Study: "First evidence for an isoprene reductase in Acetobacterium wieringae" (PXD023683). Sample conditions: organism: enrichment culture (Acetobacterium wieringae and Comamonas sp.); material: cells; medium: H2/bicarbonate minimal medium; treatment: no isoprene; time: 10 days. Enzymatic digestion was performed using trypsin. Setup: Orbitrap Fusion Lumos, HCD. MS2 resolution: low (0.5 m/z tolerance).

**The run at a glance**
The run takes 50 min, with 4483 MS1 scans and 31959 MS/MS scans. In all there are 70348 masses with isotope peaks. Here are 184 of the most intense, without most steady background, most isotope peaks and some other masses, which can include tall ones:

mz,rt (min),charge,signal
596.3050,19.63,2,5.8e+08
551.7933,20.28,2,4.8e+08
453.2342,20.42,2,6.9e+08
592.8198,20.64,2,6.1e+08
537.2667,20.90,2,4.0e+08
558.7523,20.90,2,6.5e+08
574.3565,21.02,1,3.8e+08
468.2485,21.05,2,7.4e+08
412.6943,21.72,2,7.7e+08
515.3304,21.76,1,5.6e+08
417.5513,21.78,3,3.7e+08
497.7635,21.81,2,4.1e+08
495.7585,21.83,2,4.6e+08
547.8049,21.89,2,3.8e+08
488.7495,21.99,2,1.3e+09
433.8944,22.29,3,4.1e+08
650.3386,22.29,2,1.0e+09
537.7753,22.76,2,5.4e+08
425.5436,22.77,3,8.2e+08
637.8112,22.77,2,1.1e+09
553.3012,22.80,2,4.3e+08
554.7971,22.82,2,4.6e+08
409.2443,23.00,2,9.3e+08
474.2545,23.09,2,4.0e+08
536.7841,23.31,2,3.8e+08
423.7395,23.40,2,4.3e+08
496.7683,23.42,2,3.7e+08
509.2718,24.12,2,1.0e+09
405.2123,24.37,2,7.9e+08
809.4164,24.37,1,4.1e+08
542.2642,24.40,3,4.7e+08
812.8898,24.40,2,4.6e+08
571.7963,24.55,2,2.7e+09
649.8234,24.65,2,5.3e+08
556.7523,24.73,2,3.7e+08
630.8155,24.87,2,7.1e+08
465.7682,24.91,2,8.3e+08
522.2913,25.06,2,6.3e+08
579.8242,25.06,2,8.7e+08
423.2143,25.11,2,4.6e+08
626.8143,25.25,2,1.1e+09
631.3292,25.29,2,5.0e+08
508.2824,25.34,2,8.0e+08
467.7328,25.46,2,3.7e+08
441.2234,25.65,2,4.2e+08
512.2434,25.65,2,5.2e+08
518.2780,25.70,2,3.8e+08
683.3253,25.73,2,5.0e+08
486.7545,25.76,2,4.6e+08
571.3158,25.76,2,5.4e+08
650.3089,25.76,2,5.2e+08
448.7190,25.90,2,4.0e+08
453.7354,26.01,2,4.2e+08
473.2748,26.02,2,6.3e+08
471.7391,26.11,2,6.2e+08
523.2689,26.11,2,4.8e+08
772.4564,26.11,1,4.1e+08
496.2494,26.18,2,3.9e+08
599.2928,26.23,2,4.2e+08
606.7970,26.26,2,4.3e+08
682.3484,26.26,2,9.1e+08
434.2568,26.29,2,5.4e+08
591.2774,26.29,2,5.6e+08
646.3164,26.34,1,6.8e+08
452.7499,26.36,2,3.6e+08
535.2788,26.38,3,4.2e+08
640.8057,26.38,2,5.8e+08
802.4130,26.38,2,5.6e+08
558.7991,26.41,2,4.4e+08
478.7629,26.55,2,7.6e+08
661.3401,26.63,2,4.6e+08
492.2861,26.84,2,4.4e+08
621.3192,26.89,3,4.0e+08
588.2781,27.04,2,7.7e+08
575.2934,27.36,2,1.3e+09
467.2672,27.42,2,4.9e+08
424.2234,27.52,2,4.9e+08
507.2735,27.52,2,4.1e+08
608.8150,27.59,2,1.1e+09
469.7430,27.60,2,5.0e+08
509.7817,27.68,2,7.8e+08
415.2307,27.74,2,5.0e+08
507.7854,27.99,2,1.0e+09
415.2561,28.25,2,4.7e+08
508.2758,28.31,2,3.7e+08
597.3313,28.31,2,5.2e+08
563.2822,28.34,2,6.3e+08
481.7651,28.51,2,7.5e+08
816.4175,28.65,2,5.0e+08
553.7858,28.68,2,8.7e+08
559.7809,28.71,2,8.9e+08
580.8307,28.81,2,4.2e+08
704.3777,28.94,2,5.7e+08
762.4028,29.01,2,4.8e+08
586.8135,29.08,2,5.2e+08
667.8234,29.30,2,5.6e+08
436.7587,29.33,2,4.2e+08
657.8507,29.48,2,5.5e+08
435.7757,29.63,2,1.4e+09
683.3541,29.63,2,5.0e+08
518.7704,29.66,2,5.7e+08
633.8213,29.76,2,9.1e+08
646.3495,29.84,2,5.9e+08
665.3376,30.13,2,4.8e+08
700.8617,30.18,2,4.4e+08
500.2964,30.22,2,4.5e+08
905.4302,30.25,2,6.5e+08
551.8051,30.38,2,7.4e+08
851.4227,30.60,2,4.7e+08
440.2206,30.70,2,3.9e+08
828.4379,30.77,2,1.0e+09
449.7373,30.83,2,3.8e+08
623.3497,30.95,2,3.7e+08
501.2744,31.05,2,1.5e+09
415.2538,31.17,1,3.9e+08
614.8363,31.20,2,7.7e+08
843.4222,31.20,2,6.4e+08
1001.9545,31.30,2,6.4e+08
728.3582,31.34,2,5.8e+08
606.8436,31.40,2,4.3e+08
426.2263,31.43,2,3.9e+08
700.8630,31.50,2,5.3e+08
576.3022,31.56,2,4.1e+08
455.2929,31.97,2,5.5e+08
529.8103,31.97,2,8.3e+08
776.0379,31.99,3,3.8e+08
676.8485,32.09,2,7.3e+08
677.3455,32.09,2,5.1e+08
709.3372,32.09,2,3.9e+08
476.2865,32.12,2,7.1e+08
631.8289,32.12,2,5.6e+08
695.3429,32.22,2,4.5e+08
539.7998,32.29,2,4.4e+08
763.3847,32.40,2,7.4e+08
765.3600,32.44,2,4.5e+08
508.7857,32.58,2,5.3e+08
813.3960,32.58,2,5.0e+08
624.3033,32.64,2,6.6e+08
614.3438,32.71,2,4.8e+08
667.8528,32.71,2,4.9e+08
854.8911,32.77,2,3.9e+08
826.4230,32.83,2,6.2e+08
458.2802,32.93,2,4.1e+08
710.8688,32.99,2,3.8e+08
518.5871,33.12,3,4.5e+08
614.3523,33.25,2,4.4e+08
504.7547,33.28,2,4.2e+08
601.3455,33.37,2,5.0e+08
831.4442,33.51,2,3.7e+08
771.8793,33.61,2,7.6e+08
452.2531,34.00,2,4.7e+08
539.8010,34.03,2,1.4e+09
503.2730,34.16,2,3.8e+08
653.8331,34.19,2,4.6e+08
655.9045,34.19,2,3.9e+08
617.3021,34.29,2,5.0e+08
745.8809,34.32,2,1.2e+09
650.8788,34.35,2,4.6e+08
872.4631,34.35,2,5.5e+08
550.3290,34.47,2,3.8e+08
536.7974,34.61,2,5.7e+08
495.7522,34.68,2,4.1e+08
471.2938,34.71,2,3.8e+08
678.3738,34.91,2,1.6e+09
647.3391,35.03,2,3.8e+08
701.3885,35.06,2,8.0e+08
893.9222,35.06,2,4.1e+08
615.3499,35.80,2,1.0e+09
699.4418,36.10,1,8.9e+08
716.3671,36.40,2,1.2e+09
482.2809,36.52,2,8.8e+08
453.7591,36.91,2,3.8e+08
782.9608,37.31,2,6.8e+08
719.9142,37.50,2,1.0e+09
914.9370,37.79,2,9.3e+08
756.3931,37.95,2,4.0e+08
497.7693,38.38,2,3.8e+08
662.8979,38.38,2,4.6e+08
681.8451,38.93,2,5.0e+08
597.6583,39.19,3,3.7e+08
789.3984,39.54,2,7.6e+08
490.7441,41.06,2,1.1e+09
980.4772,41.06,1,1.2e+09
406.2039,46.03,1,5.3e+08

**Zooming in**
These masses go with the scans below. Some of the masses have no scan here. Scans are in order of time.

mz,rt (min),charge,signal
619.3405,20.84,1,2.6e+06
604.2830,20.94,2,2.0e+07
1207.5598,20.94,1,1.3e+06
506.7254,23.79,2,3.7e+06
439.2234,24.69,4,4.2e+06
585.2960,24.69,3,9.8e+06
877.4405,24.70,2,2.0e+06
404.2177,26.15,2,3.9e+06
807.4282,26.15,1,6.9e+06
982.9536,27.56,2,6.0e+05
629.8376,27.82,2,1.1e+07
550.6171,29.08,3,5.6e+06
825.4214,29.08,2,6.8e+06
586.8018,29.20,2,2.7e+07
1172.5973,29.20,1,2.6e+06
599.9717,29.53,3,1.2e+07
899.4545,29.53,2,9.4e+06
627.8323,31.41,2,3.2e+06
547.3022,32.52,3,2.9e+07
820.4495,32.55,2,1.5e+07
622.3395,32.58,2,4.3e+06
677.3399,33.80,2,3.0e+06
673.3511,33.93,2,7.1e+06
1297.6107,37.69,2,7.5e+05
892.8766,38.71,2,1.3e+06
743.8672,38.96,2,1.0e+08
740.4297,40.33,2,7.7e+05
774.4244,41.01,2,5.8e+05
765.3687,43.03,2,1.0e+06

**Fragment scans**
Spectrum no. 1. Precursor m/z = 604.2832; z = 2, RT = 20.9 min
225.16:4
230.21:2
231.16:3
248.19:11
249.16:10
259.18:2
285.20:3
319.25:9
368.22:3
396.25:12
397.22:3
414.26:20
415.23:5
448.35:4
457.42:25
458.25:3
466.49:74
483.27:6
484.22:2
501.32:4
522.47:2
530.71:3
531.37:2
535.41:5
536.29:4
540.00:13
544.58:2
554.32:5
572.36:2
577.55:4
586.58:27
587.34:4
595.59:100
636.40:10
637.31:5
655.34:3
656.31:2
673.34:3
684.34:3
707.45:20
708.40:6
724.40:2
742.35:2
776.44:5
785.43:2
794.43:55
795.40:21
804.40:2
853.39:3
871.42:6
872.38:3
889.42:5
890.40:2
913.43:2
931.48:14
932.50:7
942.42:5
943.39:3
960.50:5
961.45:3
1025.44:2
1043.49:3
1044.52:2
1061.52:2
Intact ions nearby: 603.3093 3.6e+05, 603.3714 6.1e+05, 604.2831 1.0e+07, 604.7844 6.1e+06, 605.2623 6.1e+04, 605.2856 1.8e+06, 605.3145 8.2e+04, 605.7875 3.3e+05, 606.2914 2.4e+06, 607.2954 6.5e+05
Peptide: EFHSATSEATK [0.99]
Peak labels:
mz,ion
248.19,y2+
319.25,y3+
448.35,y4+
535.41,y5+
636.40,y6+
707.45,y7+
794.43,y8+
931.48,y9+
466.49,y9++
540.00,y10++
414.26,b3+
501.32,b4+
572.36,b5+
673.34,b6+
889.42,b8+
960.50,b9+
230.21,y2-H2O+
231.16,y2-NH3+
776.44,y8-H2O+
457.42,y9-H2O++
259.18,b2-H2O+
396.25,b3-H2O+
483.27,b4-H2O+
554.32,b5-H2O+
655.34,b6-H2O+
742.35,b7-H2O+
871.42,b8-H2O+
942.42,b9-H2O+
1043.49,b10-H2O+
595.59,parent-H2O++
415.23,b3+ M+1
637.31,y6+ M+1
708.40,y7+ M+1
795.40,y8+ M+1
872.38,b8-H2O+ M+1
890.40,b8+ M+1
943.39,b9-H2O+ M+1
961.45,b9+ M+1

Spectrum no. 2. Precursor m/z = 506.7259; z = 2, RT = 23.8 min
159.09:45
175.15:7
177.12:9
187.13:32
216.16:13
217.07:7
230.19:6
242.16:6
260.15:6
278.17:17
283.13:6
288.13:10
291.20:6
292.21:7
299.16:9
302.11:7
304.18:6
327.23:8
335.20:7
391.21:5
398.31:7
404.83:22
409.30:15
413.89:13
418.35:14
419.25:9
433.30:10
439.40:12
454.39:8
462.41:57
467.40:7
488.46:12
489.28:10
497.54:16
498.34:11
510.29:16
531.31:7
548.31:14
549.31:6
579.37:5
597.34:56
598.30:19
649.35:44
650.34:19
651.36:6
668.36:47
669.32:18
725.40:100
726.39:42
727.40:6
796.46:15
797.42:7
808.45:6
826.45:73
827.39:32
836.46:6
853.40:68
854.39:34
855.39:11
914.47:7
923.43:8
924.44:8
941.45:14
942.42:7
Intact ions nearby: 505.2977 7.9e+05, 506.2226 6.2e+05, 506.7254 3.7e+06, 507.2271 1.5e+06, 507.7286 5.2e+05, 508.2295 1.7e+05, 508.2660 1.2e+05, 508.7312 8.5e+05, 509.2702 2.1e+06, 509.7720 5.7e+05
Peptide: ADTGASTMMK [0.99]
Peak labels:
mz,ion
278.17,y2+
409.30,y3+
510.29,y4+
597.34,y5+
299.16,y5++
668.36,y6+
725.40,y7+
826.45,y8+
413.89,y8++
941.45,y9+
187.13,b2+
288.13,b3+
391.21,y3-H2O+
579.37,y5-H2O+
808.45,y8-H2O+
923.43,y9-H2O+
327.23,b4-H2O+
398.31,b5-H2O+
159.09,a2+
598.30,y5+ M+1
669.32,y6+ M+1
726.39,y7+ M+1
827.39,y8+ M+1
942.42,y9+ M+1

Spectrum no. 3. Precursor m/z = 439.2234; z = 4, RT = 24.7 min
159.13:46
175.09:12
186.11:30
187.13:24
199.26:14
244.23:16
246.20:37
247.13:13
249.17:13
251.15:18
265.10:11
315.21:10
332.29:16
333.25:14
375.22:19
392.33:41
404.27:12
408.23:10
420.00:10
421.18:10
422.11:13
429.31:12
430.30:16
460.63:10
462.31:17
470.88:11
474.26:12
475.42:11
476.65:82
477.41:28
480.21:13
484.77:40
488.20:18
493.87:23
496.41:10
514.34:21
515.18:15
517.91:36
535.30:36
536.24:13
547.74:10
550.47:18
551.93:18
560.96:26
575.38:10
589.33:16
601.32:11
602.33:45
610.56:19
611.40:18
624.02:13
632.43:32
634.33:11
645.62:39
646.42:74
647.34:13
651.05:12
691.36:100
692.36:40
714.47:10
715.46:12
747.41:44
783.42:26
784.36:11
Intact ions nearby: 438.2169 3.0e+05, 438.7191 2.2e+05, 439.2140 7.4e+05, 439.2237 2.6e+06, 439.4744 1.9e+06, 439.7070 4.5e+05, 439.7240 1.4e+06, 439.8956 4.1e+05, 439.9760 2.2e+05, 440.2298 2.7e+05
Peptide: NVIHAVEAHHGDVEAR [0.99]
Peak labels:
mz,ion
175.09,y1+
246.20,y2+
375.22,y3+
474.26,y4+
589.33,y5+
646.42,y6+
783.42,y7+
392.33,y7++
496.41,y9++
560.96,y10++
610.56,y11++
645.62,y12++
714.47,y13++
476.65,y13+++
535.30,b5+
634.33,b6+
186.11,a2+
536.24,b5+ M+1
647.34,y6+ M+1
784.36,y7+ M+1

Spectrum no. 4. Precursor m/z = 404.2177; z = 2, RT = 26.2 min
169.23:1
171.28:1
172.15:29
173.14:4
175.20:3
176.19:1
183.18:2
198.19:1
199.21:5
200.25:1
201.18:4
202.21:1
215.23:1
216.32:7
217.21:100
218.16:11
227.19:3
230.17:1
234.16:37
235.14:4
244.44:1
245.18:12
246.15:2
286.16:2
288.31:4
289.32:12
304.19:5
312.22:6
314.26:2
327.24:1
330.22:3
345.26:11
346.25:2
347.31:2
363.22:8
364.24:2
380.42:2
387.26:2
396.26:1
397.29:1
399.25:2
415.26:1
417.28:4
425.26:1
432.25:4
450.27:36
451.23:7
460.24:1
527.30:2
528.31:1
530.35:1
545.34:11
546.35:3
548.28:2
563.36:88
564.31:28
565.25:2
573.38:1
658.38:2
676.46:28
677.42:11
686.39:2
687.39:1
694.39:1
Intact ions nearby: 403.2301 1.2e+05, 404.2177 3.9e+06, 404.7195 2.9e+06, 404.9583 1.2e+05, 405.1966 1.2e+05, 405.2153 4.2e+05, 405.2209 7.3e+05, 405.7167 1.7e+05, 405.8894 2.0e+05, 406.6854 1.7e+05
Peptide: MILSESK [0.90]
Peak labels:
mz,ion
234.16,y2+
363.22,y3+
450.27,y4+
563.36,y5+
676.46,y6+
245.18,b2+
345.26,y3-H2O+
432.25,y4-H2O+
545.34,y5-H2O+
227.19,b2-H2O+
217.21,a2+
330.22,a3+
417.28,a4+
364.24,y3+ M+1
451.23,y4+ M+1
564.31,y5+ M+1
677.42,y6+ M+1

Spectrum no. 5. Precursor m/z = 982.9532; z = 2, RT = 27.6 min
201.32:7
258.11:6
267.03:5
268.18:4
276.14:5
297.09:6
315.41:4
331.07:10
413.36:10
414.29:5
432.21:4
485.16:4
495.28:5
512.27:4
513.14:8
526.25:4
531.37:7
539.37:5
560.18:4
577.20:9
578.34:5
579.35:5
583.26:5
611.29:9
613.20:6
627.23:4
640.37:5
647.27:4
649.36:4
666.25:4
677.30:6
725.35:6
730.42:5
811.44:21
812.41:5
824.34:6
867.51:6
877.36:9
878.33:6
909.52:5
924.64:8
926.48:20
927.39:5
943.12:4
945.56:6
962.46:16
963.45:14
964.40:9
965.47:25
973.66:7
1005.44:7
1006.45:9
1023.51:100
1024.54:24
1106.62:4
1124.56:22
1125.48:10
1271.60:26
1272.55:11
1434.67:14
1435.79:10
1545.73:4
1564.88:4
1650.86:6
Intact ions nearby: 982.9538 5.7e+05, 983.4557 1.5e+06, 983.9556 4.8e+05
Peptide: VTNSEYFTPN(+0.98)GNNIHEK [0.75]; VTNSEYFTPNGN(+0.98)NIHEK [0.20]
Localization is not certain.
Peak labels, taking the likeliest candidate:
mz,ion
276.14,y2+
413.36,y3+
526.25,y4+
640.37,y5+
811.44,y7+
926.48,y8+
1023.51,y9+
512.27,y9++
1124.56,y10+
1271.60,y11+
1434.67,y12+
1650.86,y14+
531.37,b5+
258.11,y2-H2O+
909.52,y8-NH3+
1005.44,y9-H2O+
1006.45,y9-NH3+
1106.62,y10-H2O+
1545.73,y13-H2O+
297.09,b3-H2O+
513.14,b5-H2O+
677.30,b6-NH3+
824.34,b7-NH3+
666.25,a6+
812.41,y7+ M+1
927.39,y8+ M+1
1024.54,y9+ M+1
1125.48,y10+ M+1
1272.55,y11+ M+1
1435.79,y12+ M+1

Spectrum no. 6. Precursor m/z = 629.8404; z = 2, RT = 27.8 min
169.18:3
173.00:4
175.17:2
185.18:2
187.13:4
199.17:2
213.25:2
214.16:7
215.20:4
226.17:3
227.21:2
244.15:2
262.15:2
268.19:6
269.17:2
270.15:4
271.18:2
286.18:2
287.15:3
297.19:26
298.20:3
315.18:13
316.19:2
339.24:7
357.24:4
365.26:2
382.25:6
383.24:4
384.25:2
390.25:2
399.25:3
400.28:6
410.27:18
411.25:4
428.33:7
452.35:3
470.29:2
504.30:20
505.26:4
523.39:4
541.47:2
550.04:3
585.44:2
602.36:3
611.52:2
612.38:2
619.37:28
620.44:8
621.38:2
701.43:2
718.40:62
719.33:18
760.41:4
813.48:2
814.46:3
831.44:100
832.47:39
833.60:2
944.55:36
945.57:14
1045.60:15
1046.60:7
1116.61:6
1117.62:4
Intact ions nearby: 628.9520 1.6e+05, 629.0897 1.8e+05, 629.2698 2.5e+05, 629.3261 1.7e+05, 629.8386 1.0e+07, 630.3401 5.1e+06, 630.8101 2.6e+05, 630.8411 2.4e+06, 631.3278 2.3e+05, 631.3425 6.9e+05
Peptide: AAATIIVDNQSR [0.99]
Peak labels:
mz,ion
175.17,y1+
262.15,y2+
390.25,y3+
504.30,y4+
619.37,y5+
718.40,y6+
831.44,y7+
944.55,y8+
1045.60,y9+
1116.61,y10+
214.16,b3+
315.18,b4+
428.33,b5+
244.15,y2-H2O+
602.36,y5-NH3+
701.43,y6-NH3+
813.48,y7-H2O+
814.46,y7-NH3+
297.19,b4-H2O+
410.27,b5-H2O+
287.15,a4+
400.28,a5+
505.26,y4+ M+1
620.44,y5+ M+1
719.33,y6+ M+1
832.47,y7+ M+1
945.57,y8+ M+1
1046.60,y9+ M+1
1117.62,y10+ M+1

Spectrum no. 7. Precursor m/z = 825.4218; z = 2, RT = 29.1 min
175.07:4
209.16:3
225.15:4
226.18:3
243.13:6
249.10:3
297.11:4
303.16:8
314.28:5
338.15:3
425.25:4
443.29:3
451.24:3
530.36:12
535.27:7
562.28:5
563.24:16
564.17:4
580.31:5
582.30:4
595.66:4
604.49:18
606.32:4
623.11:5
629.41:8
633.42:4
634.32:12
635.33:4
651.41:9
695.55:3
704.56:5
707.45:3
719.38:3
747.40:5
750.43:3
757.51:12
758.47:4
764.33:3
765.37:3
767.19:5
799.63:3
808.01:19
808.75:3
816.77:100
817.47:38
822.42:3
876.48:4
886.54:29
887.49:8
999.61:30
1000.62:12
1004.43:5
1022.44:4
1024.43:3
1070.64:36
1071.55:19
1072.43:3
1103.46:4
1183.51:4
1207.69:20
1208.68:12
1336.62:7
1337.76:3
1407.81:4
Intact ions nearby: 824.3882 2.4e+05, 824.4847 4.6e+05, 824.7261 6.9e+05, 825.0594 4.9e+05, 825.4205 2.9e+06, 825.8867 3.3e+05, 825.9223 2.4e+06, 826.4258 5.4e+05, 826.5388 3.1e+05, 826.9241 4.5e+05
Peptide: QNAEHAIEQVGGQLR [0.99]
Peak labels:
mz,ion
175.07,y1+
530.36,y5+
629.41,y6+
757.51,y7+
886.54,y8+
999.61,y9+
1070.64,y10+
1207.69,y11+
604.49,y11++
1407.81,y13+
704.56,y13++
243.13,b2+
314.28,b3+
443.29,b4+
580.31,b5+
651.41,b6+
764.33,b7+
225.15,b2-H2O+
297.11,b3-NH3+
425.25,b4-H2O+
562.28,b5-H2O+
563.24,b5-NH3+
633.42,b6-H2O+
634.32,b6-NH3+
747.40,b7-NH3+
876.48,b8-NH3+
1004.43,b9-NH3+
816.77,parent-H2O++
564.17,b5-NH3+ M+1
635.33,b6-NH3+ M+1
758.47,y7+ M+1
887.49,y8+ M+1
1000.62,y9+ M+1
1071.55,y10+ M+1
1208.68,y11+ M+1

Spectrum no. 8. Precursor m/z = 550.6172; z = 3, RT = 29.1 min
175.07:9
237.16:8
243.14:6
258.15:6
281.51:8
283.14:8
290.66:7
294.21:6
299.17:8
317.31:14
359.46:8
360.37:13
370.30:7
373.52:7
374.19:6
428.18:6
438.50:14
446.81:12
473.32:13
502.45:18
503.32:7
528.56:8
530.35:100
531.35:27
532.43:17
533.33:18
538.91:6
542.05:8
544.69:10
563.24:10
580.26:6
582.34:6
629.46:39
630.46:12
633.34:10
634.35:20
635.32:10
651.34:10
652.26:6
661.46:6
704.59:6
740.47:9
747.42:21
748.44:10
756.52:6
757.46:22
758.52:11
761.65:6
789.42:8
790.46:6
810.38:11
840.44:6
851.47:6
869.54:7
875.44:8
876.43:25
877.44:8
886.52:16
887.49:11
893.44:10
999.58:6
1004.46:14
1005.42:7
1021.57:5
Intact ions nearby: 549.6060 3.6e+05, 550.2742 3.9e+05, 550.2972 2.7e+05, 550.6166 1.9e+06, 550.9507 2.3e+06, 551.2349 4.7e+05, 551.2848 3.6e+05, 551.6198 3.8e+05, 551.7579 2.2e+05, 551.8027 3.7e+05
Same neutral mass as scan 7, at another charge and at about the same time. Recurring here: scan 7's b6+, y1+, y5+, y6+, y7+, y8+, y9+ and y13++.
Peptide: QNAEHAIEQVGGQLR [0.99]
Peak labels:
mz,ion
175.07,y1+
473.32,y4+
237.16,y4++
530.35,y5+
629.46,y6+
757.46,y7+
886.52,y8+
999.58,y9+
704.59,y13++
761.65,y14++
243.14,b2+
580.26,b5+
290.66,b5++
651.34,b6+
893.44,b8+
1021.57,b9+
740.47,y7-NH3+
563.24,b5-NH3+
633.34,b6-H2O+
634.35,b6-NH3+
747.42,b7-NH3+
875.44,b8-H2O+
876.43,b8-NH3+
1004.46,b9-NH3+
544.69,parent-H2O+++
531.35,y5+ M+1
630.46,y6+ M+1
635.32,b6-NH3+ M+1
748.44,b7-NH3+ M+1
758.52,y7+ M+1
877.44,b8-NH3+ M+1
887.49,y8+ M+1
1005.42,b9-NH3+ M+1

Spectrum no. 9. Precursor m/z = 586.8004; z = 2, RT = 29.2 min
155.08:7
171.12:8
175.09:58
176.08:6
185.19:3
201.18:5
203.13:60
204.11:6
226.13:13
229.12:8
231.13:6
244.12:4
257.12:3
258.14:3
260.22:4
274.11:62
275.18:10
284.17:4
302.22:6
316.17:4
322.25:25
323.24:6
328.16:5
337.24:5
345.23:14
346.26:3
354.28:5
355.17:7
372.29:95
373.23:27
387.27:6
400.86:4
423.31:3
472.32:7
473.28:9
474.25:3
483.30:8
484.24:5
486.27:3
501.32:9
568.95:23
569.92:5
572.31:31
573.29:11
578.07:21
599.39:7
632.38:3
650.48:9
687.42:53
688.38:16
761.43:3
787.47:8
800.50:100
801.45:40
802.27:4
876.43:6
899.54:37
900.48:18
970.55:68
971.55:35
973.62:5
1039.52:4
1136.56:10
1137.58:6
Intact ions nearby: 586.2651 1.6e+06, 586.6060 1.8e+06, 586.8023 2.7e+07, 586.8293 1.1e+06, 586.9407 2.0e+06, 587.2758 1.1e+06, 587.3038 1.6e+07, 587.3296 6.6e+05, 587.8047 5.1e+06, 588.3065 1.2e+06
Peptide: AMAVLN(+0.98)AEPQK [0.99]
Peak labels:
mz,ion
275.18,y2+
372.29,y3+
501.32,y4+
572.31,y5+
687.42,y6+
800.50,y7+
400.86,y7++
899.54,y8+
970.55,y9+
203.13,b2+
274.11,b3+
373.23,b4+
486.27,b5+
258.14,y2-NH3+
354.28,y3-H2O+
483.30,y4-H2O+
185.19,b2-H2O+
175.09,a2+
345.23,a4+
578.07,parent-H2O++
573.29,y5+ M+1
688.38,y6+ M+1
900.48,y8+ M+1
971.55,y9+ M+1

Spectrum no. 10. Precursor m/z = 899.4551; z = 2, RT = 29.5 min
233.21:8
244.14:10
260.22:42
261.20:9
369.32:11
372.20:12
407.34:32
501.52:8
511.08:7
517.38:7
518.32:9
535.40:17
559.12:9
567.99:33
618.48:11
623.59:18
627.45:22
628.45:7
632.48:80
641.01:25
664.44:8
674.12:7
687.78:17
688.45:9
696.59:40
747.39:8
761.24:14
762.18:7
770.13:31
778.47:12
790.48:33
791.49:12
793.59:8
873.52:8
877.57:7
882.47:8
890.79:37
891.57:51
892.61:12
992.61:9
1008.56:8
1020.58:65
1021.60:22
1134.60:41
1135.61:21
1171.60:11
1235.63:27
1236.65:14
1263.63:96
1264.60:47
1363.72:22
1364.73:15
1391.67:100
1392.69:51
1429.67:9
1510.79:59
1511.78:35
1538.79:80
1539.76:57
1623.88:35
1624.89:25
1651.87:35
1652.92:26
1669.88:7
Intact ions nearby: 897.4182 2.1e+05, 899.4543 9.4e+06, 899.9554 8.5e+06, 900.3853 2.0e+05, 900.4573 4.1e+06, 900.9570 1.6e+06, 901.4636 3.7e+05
Peptide: VLREEYTENEQFIK [0.99]
Peak labels:
mz,ion
260.22,y2+
407.34,y3+
535.40,y4+
664.44,y5+
778.47,y6+
1008.56,y8+
1171.60,y9+
1429.67,y11+
793.59,y12++
369.32,b3+
627.45,b5+
790.48,b6+
891.57,b7+
1020.58,b8+
511.08,b8++
1134.60,b9+
567.99,b9++
1263.63,b10+
632.48,b10++
1391.67,b11+
696.59,b11++
1538.79,b12+
770.13,b12++
1651.87,b13+
517.38,y4-H2O+
518.32,y4-NH3+
873.52,b7-H2O+
992.61,a8+
1235.63,a10+
1363.72,a11+
890.79,parent-H2O++
628.45,b5+ M+1
791.49,b6+ M+1
892.61,b7+ M+1
1021.60,b8+ M+1
1135.61,b9+ M+1
1264.60,b10+ M+1
1392.69,b11+ M+1
1539.76,b12+ M+1
1652.92,b13+ M+1

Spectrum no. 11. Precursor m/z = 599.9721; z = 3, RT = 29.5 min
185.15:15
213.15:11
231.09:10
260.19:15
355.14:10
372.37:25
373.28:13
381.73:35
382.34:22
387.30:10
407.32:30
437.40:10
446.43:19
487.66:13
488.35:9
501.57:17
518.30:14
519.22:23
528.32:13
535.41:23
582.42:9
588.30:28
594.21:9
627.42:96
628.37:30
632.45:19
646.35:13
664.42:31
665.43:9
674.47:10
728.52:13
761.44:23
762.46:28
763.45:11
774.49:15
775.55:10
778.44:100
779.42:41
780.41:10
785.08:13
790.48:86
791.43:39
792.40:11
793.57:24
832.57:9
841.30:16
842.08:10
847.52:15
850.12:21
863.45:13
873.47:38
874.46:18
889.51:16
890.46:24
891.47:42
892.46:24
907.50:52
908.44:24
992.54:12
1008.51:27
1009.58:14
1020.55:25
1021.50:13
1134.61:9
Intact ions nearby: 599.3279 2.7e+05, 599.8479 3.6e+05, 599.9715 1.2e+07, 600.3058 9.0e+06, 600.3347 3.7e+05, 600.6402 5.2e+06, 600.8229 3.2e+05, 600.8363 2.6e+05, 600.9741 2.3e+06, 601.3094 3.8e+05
The same neutral mass as scan 10, in a different charge state and at about the same time. The peaks in common include scan 10's b10++, y2+, y3+, y4+, y5+, y6+, y8+ and y12++.
Peptide: VLREEYTENEQFIK [0.99]
Peak labels:
mz,ion
260.19,y2+
407.32,y3+
535.41,y4+
664.42,y5+
778.44,y6+
907.50,y7+
1008.51,y8+
793.57,y12++
850.12,y13++
213.15,b2+
627.42,b5+
790.48,b6+
891.47,b7+
446.43,b7++
1020.55,b8+
1134.61,b9+
632.45,b10++
518.30,y4-NH3+
889.51,y7-H2O+
890.46,y7-NH3+
873.47,b7-H2O+
437.40,b7-H2O++
762.46,a6+
185.15,b3++ or a2+
594.21,parent-H2O+++
628.37,b5+ M+1
665.43,y5+ M+1
779.42,y6+ M+1
791.43,b6+ M+1
874.46,b7-H2O+ M+1
892.46,b7+ M+1
908.44,y7+ M+1
1009.58,y8+ M+1
1021.50,b8+ M+1

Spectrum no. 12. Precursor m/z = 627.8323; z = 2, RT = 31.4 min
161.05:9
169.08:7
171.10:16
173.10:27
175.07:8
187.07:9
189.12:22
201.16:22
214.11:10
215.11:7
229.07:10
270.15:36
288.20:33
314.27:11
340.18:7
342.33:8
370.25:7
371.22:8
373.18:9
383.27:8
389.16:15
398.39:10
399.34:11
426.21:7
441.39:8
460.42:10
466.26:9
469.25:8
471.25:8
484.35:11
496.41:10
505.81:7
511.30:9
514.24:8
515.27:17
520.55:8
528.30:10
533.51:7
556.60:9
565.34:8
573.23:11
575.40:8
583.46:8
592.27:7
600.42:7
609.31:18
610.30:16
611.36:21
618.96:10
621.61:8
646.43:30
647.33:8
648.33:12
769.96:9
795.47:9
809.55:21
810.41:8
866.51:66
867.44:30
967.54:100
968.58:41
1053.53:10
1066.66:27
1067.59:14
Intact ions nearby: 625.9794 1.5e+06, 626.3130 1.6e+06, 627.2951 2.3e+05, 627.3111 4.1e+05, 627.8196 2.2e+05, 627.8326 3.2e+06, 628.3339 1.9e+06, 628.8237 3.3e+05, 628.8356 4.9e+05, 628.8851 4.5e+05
Peptide: STVTGYGESLIK [0.99]
Peak labels:
mz,ion
373.18,y3+
460.42,y4+
646.43,y6+
809.55,y7+
866.51,y8+
967.54,y9+
484.35,y9++
1066.66,y10+
189.12,b2+
288.20,b3+
389.16,b4+
609.31,b6+
795.47,b8+
575.40,y11-H2O++
171.10,b2-H2O+
270.15,b3-H2O+
371.22,b4-H2O+
592.27,b6-NH3+
648.33,b7-H2O+
161.05,a2+
618.96,parent-H2O++
647.33,y6+ M+1
810.41,y7+ M+1
867.44,y8+ M+1
968.58,y9+ M+1
1067.59,y10+ M+1

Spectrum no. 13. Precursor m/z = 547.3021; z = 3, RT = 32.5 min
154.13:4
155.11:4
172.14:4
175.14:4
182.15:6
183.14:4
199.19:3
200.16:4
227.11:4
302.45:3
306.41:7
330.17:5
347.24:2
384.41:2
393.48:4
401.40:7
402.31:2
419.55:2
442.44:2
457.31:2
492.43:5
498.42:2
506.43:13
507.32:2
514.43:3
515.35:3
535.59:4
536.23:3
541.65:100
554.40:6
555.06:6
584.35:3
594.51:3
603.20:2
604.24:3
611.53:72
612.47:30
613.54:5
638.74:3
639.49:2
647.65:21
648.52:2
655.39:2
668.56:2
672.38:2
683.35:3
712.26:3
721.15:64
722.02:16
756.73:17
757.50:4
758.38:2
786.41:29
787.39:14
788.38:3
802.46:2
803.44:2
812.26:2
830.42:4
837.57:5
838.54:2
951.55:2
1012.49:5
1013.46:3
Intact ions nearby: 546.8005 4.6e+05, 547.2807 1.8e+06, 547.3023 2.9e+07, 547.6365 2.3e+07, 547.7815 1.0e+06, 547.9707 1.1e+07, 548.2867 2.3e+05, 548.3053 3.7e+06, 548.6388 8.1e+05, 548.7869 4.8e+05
Peptide: QAFADRNPEPILLR [0.99]
Peak labels:
mz,ion
175.14,y1+
401.40,y3+
514.43,y4+
611.53,y5+
837.57,y7+
419.55,y7++
951.55,y8+
554.40,y9++
647.65,y11++
721.15,y12++
756.73,y13++
200.16,b2+
347.24,b3+
803.44,b7+
594.51,y5-NH3+
182.15,b2-H2O+
330.17,b3-NH3+
786.41,b7-NH3+
506.43,b9-H2O++
172.14,a2+
541.65,parent-H2O+++
612.47,y5+ M+1
787.39,b7-NH3+ M+1
838.54,y7+ M+1

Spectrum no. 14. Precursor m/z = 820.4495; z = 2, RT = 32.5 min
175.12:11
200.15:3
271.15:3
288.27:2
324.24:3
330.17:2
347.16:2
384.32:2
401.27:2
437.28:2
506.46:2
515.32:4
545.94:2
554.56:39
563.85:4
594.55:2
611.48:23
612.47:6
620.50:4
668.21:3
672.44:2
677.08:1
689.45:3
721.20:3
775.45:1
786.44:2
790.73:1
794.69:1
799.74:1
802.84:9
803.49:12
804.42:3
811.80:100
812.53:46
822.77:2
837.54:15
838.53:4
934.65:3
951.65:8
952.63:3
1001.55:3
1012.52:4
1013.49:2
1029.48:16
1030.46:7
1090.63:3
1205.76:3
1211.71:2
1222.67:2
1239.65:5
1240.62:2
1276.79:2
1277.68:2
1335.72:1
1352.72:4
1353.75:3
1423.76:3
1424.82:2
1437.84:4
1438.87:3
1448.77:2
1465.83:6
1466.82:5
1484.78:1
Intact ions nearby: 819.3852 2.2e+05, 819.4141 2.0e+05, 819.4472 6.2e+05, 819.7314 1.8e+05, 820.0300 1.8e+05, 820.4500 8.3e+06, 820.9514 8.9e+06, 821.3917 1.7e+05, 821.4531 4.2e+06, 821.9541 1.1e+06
The same neutral mass as scan 13, in a different charge state and at about the same time. The peaks in common include scan 13's b2+, b3+, b7+, y1+, y5+, y7+, y8+ and y9++.
Peptide: QAFADRNPEPILLR [0.99]
Peak labels:
mz,ion
175.12,y1+
288.27,y2+
611.48,y5+
837.54,y7+
951.65,y8+
554.56,y9++
200.15,b2+
347.16,b3+
689.45,b6+
803.49,b7+
1029.48,b9+
563.85,b10++
1239.65,b11+
1352.72,b12+
1465.83,b13+
271.15,y2-NH3+
384.32,y3-NH3+
594.55,y5-NH3+
934.65,y8-NH3+
1090.63,y9-NH3+
1205.76,y10-NH3+
1276.79,y11-NH3+
1423.76,y12-NH3+
330.17,b3-NH3+
786.44,b7-NH3+
1012.52,b9-NH3+
1335.72,b12-NH3+
1448.77,b13-NH3+
1001.55,a9+
1437.84,a13+
811.80,parent-H2O++
612.47,y5+ M+1
804.42,b7+ M+1
838.53,y7+ M+1
952.63,y8+ M+1
1013.49,b9-NH3+ M+1
1030.46,b9+ M+1
1240.62,b11+ M+1
1277.68,y11-NH3+ M+1
1353.75,b12+ M+1
1424.82,y12-NH3+ M+1
1466.82,b13+ M+1

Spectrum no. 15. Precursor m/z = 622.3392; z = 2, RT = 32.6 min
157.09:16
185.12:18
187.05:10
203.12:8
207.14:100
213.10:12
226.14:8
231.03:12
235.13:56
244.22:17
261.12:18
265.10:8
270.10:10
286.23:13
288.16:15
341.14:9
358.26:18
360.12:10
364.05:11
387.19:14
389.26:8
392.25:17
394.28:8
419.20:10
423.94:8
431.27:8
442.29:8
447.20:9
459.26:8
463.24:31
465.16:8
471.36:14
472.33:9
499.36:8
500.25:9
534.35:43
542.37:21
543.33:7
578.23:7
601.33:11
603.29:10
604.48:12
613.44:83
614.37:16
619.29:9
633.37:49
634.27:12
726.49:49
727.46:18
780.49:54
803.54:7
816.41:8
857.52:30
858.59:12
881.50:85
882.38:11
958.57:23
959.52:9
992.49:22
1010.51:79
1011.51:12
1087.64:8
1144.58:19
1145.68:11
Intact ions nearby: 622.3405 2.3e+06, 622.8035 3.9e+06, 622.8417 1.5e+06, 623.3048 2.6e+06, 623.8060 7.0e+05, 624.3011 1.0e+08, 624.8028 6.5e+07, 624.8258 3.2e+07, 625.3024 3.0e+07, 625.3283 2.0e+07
Peptide: VGETMIAAINPK [0.99]
Peak labels:
mz,ion
244.22,y2+
358.26,y3+
471.36,y4+
542.37,y5+
726.49,y7+
364.05,y7++
857.52,y8+
958.57,y9+
1087.64,y10+
1144.58,y11+
157.09,b2+
286.23,b3+
387.19,b4+
226.14,y2-H2O+
500.25,b5-H2O+
543.33,y5+ M+1
727.46,y7+ M+1
858.59,y8+ M+1
959.52,y9+ M+1
1145.68,y11+ M+1

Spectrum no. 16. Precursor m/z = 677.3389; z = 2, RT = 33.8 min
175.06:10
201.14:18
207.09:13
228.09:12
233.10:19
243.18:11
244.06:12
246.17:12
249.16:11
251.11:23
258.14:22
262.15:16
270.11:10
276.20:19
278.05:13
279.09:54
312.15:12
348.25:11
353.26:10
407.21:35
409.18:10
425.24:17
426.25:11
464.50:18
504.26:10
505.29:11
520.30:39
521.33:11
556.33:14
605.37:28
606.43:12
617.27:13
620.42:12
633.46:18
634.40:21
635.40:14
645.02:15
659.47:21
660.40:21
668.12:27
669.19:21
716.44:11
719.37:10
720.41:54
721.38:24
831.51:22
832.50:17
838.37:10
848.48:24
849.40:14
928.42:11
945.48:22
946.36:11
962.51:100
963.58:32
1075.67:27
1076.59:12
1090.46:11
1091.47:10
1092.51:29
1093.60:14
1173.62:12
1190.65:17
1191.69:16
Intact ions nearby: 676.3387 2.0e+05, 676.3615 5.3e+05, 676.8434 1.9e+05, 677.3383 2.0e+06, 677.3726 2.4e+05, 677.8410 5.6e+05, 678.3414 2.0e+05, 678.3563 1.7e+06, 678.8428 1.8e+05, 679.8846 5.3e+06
Peptide: YDINQSILMEK [0.99]
Peak labels:
mz,ion
276.20,y2+
407.21,y3+
520.30,y4+
633.46,y5+
720.41,y6+
848.48,y7+
962.51,y8+
1075.67,y9+
1190.65,y10+
279.09,b2+
634.40,b5+
258.14,y2-H2O+
945.48,y8-NH3+
1173.62,y10-NH3+
617.27,b5-NH3+
251.11,a2+
521.33,y4+ M+1
849.40,y7+ M+1
946.36,y8-NH3+ M+1
963.58,y8+ M+1
1076.59,y9+ M+1
1191.69,y10+ M+1

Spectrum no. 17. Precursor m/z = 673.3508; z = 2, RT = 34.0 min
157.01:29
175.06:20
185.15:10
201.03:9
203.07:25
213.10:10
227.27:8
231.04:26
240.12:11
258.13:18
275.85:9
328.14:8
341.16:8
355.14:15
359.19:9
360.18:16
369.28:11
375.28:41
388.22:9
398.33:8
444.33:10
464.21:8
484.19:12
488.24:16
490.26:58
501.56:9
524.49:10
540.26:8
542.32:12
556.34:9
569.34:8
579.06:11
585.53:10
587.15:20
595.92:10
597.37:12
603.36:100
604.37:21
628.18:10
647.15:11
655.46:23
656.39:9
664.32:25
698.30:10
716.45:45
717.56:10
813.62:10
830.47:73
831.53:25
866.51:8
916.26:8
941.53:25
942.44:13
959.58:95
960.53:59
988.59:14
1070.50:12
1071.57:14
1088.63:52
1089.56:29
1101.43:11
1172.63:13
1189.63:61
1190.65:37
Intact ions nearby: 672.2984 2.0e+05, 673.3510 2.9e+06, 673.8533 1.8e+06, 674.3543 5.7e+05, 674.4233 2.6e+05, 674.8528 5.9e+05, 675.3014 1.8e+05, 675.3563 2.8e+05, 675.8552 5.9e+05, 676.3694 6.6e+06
Peptide: GVTEENLLDTVR [0.99]
Peak labels:
mz,ion
175.06,y1+
375.28,y3+
490.26,y4+
603.36,y5+
716.45,y6+
830.47,y7+
959.58,y8+
1088.63,y9+
1189.63,y10+
258.13,b3+
941.53,y8-H2O+
1071.57,y9-NH3+
1172.63,y10-NH3+
240.12,b3-H2O+
369.28,b4-H2O+
359.19,a4+
488.24,a5+
664.32,parent-H2O++
604.37,y5+ M+1
717.56,y6+ M+1
831.53,y7+ M+1
942.44,y8-H2O+ M+1
960.53,y8+ M+1
1089.56,y9+ M+1
1190.65,y10+ M+1

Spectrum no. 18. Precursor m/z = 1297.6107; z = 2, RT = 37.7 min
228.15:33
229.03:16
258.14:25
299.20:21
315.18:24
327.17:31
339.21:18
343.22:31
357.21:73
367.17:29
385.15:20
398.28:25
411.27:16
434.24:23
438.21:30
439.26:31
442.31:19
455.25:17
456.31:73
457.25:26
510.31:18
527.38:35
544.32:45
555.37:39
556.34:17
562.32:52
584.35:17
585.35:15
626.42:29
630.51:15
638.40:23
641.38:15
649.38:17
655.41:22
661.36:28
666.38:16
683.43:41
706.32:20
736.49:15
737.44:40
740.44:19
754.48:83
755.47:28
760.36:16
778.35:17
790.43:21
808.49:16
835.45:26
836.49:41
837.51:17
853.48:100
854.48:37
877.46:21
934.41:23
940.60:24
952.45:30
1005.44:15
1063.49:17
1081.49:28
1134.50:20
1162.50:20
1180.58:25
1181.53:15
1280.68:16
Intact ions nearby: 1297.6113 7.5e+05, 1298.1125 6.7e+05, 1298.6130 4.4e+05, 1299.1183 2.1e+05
Peptide: LNEVVQAVSSEGTDEFVEVQEGSAA [0.99]
Peak labels:
mz,ion
434.24,y5+
562.32,y6+
661.36,y7+
790.43,y8+
1280.68,y12+
228.15,b2+
357.21,b3+
456.31,b4+
555.37,b5+
683.43,b6+
754.48,b7+
853.48,b8+
940.60,b9+
544.32,y6-H2O+
339.21,b3-H2O+
438.21,b4-H2O+
439.26,b4-NH3+
666.38,b6-NH3+
736.49,b7-H2O+
737.44,b7-NH3+
835.45,b8-H2O+
836.49,b8-NH3+
527.38,a5+
655.41,a6+
457.25,b4+ M+1
556.34,b5+ M+1
755.47,b7+ M+1
837.51,b8-NH3+ M+1
854.48,b8+ M+1

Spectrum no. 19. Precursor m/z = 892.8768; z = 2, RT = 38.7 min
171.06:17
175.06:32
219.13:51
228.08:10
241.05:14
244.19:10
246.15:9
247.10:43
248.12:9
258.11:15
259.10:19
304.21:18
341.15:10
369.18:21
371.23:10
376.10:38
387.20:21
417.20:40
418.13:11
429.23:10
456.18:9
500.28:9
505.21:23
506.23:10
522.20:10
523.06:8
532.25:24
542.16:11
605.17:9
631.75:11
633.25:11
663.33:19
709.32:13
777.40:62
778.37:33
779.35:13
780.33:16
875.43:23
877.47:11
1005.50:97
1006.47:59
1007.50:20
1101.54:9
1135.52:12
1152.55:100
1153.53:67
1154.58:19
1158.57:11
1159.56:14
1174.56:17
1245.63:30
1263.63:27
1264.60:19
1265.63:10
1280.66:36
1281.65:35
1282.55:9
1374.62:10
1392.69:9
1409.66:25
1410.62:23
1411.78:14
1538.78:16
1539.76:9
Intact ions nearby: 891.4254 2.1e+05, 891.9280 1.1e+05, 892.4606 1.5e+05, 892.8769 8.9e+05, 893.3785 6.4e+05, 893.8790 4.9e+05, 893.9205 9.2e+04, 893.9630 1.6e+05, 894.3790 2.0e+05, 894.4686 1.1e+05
Peptide: DMEEQFLDNMDIER [0.99]
Peak labels:
mz,ion
175.06,y1+
304.21,y2+
417.20,y3+
532.25,y4+
663.33,y5+
777.40,y6+
1005.50,y8+
1152.55,y9+
1280.66,y10+
1409.66,y11+
1538.78,y12+
247.10,b2+
376.10,b3+
505.21,b4+
633.25,b5+
780.33,b6+
1135.52,y9-NH3+
1263.63,y10-NH3+
875.43,b7-H2O+
219.13,a2+
605.17,a5+
418.13,y3+ M+1
506.23,b4+ M+1
778.37,y6+ M+1
1006.47,y8+ M+1
1153.53,y9+ M+1
1264.60,y10-NH3+ M+1
1281.65,y10+ M+1
1410.62,y11+ M+1
1539.76,y12+ M+1

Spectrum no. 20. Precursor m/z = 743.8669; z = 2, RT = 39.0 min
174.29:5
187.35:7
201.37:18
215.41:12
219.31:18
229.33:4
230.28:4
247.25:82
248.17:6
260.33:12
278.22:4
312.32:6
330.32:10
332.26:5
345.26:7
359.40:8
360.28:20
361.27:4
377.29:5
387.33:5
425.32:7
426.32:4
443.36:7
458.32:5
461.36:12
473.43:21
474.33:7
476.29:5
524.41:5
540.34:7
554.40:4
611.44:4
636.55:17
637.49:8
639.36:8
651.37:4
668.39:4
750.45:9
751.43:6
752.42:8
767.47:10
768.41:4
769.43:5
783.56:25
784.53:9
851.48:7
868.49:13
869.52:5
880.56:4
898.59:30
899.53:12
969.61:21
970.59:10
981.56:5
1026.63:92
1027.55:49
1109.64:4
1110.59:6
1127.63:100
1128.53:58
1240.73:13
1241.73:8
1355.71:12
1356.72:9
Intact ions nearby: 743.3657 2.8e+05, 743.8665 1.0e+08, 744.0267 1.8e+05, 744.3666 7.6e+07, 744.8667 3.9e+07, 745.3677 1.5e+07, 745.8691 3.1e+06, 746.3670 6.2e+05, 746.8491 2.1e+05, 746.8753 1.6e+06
Peptide: MDITGADFYNVLK [0.99]
Peak labels:
mz,ion
260.33,y2+
359.40,y3+
473.43,y4+
636.55,y5+
783.56,y6+
898.59,y7+
969.61,y8+
1026.63,y9+
1127.63,y10+
1240.73,y11+
1355.71,y12+
247.25,b2+
360.28,b3+
461.36,b4+
851.48,b8+
880.56,y7-H2O+
1109.64,y10-H2O+
443.36,b4-H2O+
219.31,a2+
332.26,a3+
361.27,b3+ M+1
474.33,y4+ M+1
637.49,y5+ M+1
784.53,y6+ M+1
899.53,y7+ M+1
970.59,y8+ M+1
1027.55,y9+ M+1
1241.73,y11+ M+1
1356.72,y12+ M+1

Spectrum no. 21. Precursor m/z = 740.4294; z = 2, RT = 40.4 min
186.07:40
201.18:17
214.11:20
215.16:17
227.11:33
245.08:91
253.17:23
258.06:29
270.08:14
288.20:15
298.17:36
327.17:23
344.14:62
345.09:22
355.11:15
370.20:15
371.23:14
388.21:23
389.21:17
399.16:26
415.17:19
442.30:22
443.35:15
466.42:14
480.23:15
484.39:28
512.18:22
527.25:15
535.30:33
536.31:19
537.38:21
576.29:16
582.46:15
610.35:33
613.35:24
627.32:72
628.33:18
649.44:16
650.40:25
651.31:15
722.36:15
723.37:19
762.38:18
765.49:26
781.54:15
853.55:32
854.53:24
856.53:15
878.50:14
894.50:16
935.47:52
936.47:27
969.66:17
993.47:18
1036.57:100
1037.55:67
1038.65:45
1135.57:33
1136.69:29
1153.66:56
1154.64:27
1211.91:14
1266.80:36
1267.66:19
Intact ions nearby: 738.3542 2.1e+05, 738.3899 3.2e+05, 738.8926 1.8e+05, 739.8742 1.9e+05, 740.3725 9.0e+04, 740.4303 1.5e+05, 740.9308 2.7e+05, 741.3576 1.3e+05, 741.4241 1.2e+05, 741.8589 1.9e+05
Peptide: NVIDNAILPLEIR [0.99]
Peak labels:
mz,ion
288.20,y2+
853.55,y7+
1038.65,y9+
1153.66,y10+
1266.80,y11+
214.11,b2+
327.17,b3+
442.30,b4+
722.36,b7-H2O+
723.37,b7-NH3+
186.07,a2+
610.35,y5-NH3+ or b6-NH3+
627.32,b6+ or y5+
1154.64,y10+ M+1
1267.66,y11+ M+1

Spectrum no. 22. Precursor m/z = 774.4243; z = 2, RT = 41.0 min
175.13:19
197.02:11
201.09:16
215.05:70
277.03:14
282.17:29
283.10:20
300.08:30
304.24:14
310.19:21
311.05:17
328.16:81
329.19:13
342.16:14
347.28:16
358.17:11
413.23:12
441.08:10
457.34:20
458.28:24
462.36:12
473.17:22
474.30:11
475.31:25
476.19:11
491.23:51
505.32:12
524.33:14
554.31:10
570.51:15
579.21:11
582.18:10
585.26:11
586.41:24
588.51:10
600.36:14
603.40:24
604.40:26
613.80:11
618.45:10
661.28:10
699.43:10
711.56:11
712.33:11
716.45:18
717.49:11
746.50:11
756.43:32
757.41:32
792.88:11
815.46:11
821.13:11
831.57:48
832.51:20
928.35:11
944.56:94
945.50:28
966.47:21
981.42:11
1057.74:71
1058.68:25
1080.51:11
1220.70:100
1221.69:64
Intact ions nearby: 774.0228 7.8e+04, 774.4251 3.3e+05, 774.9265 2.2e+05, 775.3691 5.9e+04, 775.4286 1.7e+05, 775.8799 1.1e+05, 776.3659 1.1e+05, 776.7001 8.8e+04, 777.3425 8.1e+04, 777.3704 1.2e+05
Peptide: (+43.01)-NGIYIIDLQQTVK [0.65]
Peak labels:
mz,ion
347.28,y3+
475.31,y4+
603.40,y5+
716.45,y6+
831.57,y7+
944.56,y8+
1057.74,y9+
1220.70,y10+
215.05,b2+
328.16,b3+
491.23,b4+
604.40,b5+
457.34,y4-H2O+
458.28,y4-NH3+
197.02,b2-H2O+
310.19,b3-H2O+
815.46,b7-NH3+
300.08,a3+
586.41,b5-H2O+ or y5-NH3+
699.43,b6-H2O+ or y6-NH3+
1058.68,y9+ M+1
1221.69,y10+ M+1

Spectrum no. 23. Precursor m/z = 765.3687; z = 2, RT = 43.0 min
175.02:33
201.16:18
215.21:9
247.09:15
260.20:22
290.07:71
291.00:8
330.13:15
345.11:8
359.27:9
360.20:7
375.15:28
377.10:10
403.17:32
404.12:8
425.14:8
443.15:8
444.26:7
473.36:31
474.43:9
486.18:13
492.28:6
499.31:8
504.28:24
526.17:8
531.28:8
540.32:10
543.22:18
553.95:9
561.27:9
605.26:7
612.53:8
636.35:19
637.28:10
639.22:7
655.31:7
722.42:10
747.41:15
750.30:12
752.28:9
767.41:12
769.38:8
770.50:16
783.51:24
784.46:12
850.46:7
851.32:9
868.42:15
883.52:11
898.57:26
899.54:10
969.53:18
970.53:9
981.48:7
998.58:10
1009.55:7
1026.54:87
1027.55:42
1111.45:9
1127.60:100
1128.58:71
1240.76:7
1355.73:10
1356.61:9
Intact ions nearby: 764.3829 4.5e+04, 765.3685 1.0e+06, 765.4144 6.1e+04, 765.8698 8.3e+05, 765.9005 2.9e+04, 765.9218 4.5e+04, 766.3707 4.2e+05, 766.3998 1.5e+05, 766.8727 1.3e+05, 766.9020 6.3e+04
Relative to scan 20, the neutral mass is about 43.00 Da heavier. Recurring here: that scan's y5+, y6+, y7+, y8+, y9+, y10+, y11+ and y12+. Shifted by that mass: that scan's b2+ to 290.07, b3+ to 403.17, b4+ to 504.28.
Peptide: (+43.01)-MDITGADFYNVLK [0.90]
Peak labels:
mz,ion
260.20,y2+
359.27,y3+
473.36,y4+
636.35,y5+
783.51,y6+
898.57,y7+
969.53,y8+
1026.54,y9+
1127.60,y10+
1240.76,y11+
1355.73,y12+
175.02,b1+
290.07,b2+
403.17,b3+
504.28,b4+
561.27,b5+
747.41,b7+
1009.55,y9-NH3+
486.18,b4-H2O+
543.22,b5-H2O+
375.15,a3+
404.12,b3+ M+1
474.43,y4+ M+1
637.28,y5+ M+1
784.46,y6+ M+1
899.54,y7+ M+1
970.53,y8+ M+1
1027.55,y9+ M+1
1128.58,y10+ M+1
1356.61,y12+ M+1

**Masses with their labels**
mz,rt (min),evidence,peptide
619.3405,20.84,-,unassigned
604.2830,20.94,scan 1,EFHSATSEATK
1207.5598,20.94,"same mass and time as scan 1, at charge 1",EFHSATSEATK
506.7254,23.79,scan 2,ADTGASTMMK
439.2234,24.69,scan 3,NVIHAVEAHHGDVEAR
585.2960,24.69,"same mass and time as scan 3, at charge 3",NVIHAVEAHHGDVEAR
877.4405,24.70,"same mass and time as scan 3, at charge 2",NVIHAVEAHHGDVEAR
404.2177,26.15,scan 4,MILSESK
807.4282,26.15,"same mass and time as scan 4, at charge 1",MILSESK
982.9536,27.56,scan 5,VTNSEYFTPN(+0.98)GNNIHEK (site uncertain)
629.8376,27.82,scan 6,AAATIIVDNQSR
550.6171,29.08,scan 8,QNAEHAIEQVGGQLR
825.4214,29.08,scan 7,QNAEHAIEQVGGQLR
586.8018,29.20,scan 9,AMAVLN(+0.98)AEPQK
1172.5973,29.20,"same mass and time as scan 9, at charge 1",AMAVLN(+0.98)AEPQK
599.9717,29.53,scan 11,VLREEYTENEQFIK
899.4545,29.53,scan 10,VLREEYTENEQFIK
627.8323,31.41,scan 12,STVTGYGESLIK
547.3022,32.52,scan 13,QAFADRNPEPILLR
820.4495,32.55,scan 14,QAFADRNPEPILLR
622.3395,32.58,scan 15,VGETMIAAINPK
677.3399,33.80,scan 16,YDINQSILMEK
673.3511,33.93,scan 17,GVTEENLLDTVR
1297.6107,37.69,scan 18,LNEVVQAVSSEGTDEFVEVQEGSAA
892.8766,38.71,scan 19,DMEEQFLDNMDIER
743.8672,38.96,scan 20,MDITGADFYNVLK
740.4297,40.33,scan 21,NVIDNAILPLEIR
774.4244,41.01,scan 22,(+43.01)-NGIYIIDLQQTVK (uncertain)
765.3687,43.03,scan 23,(+43.01)-MDITGADFYNVLK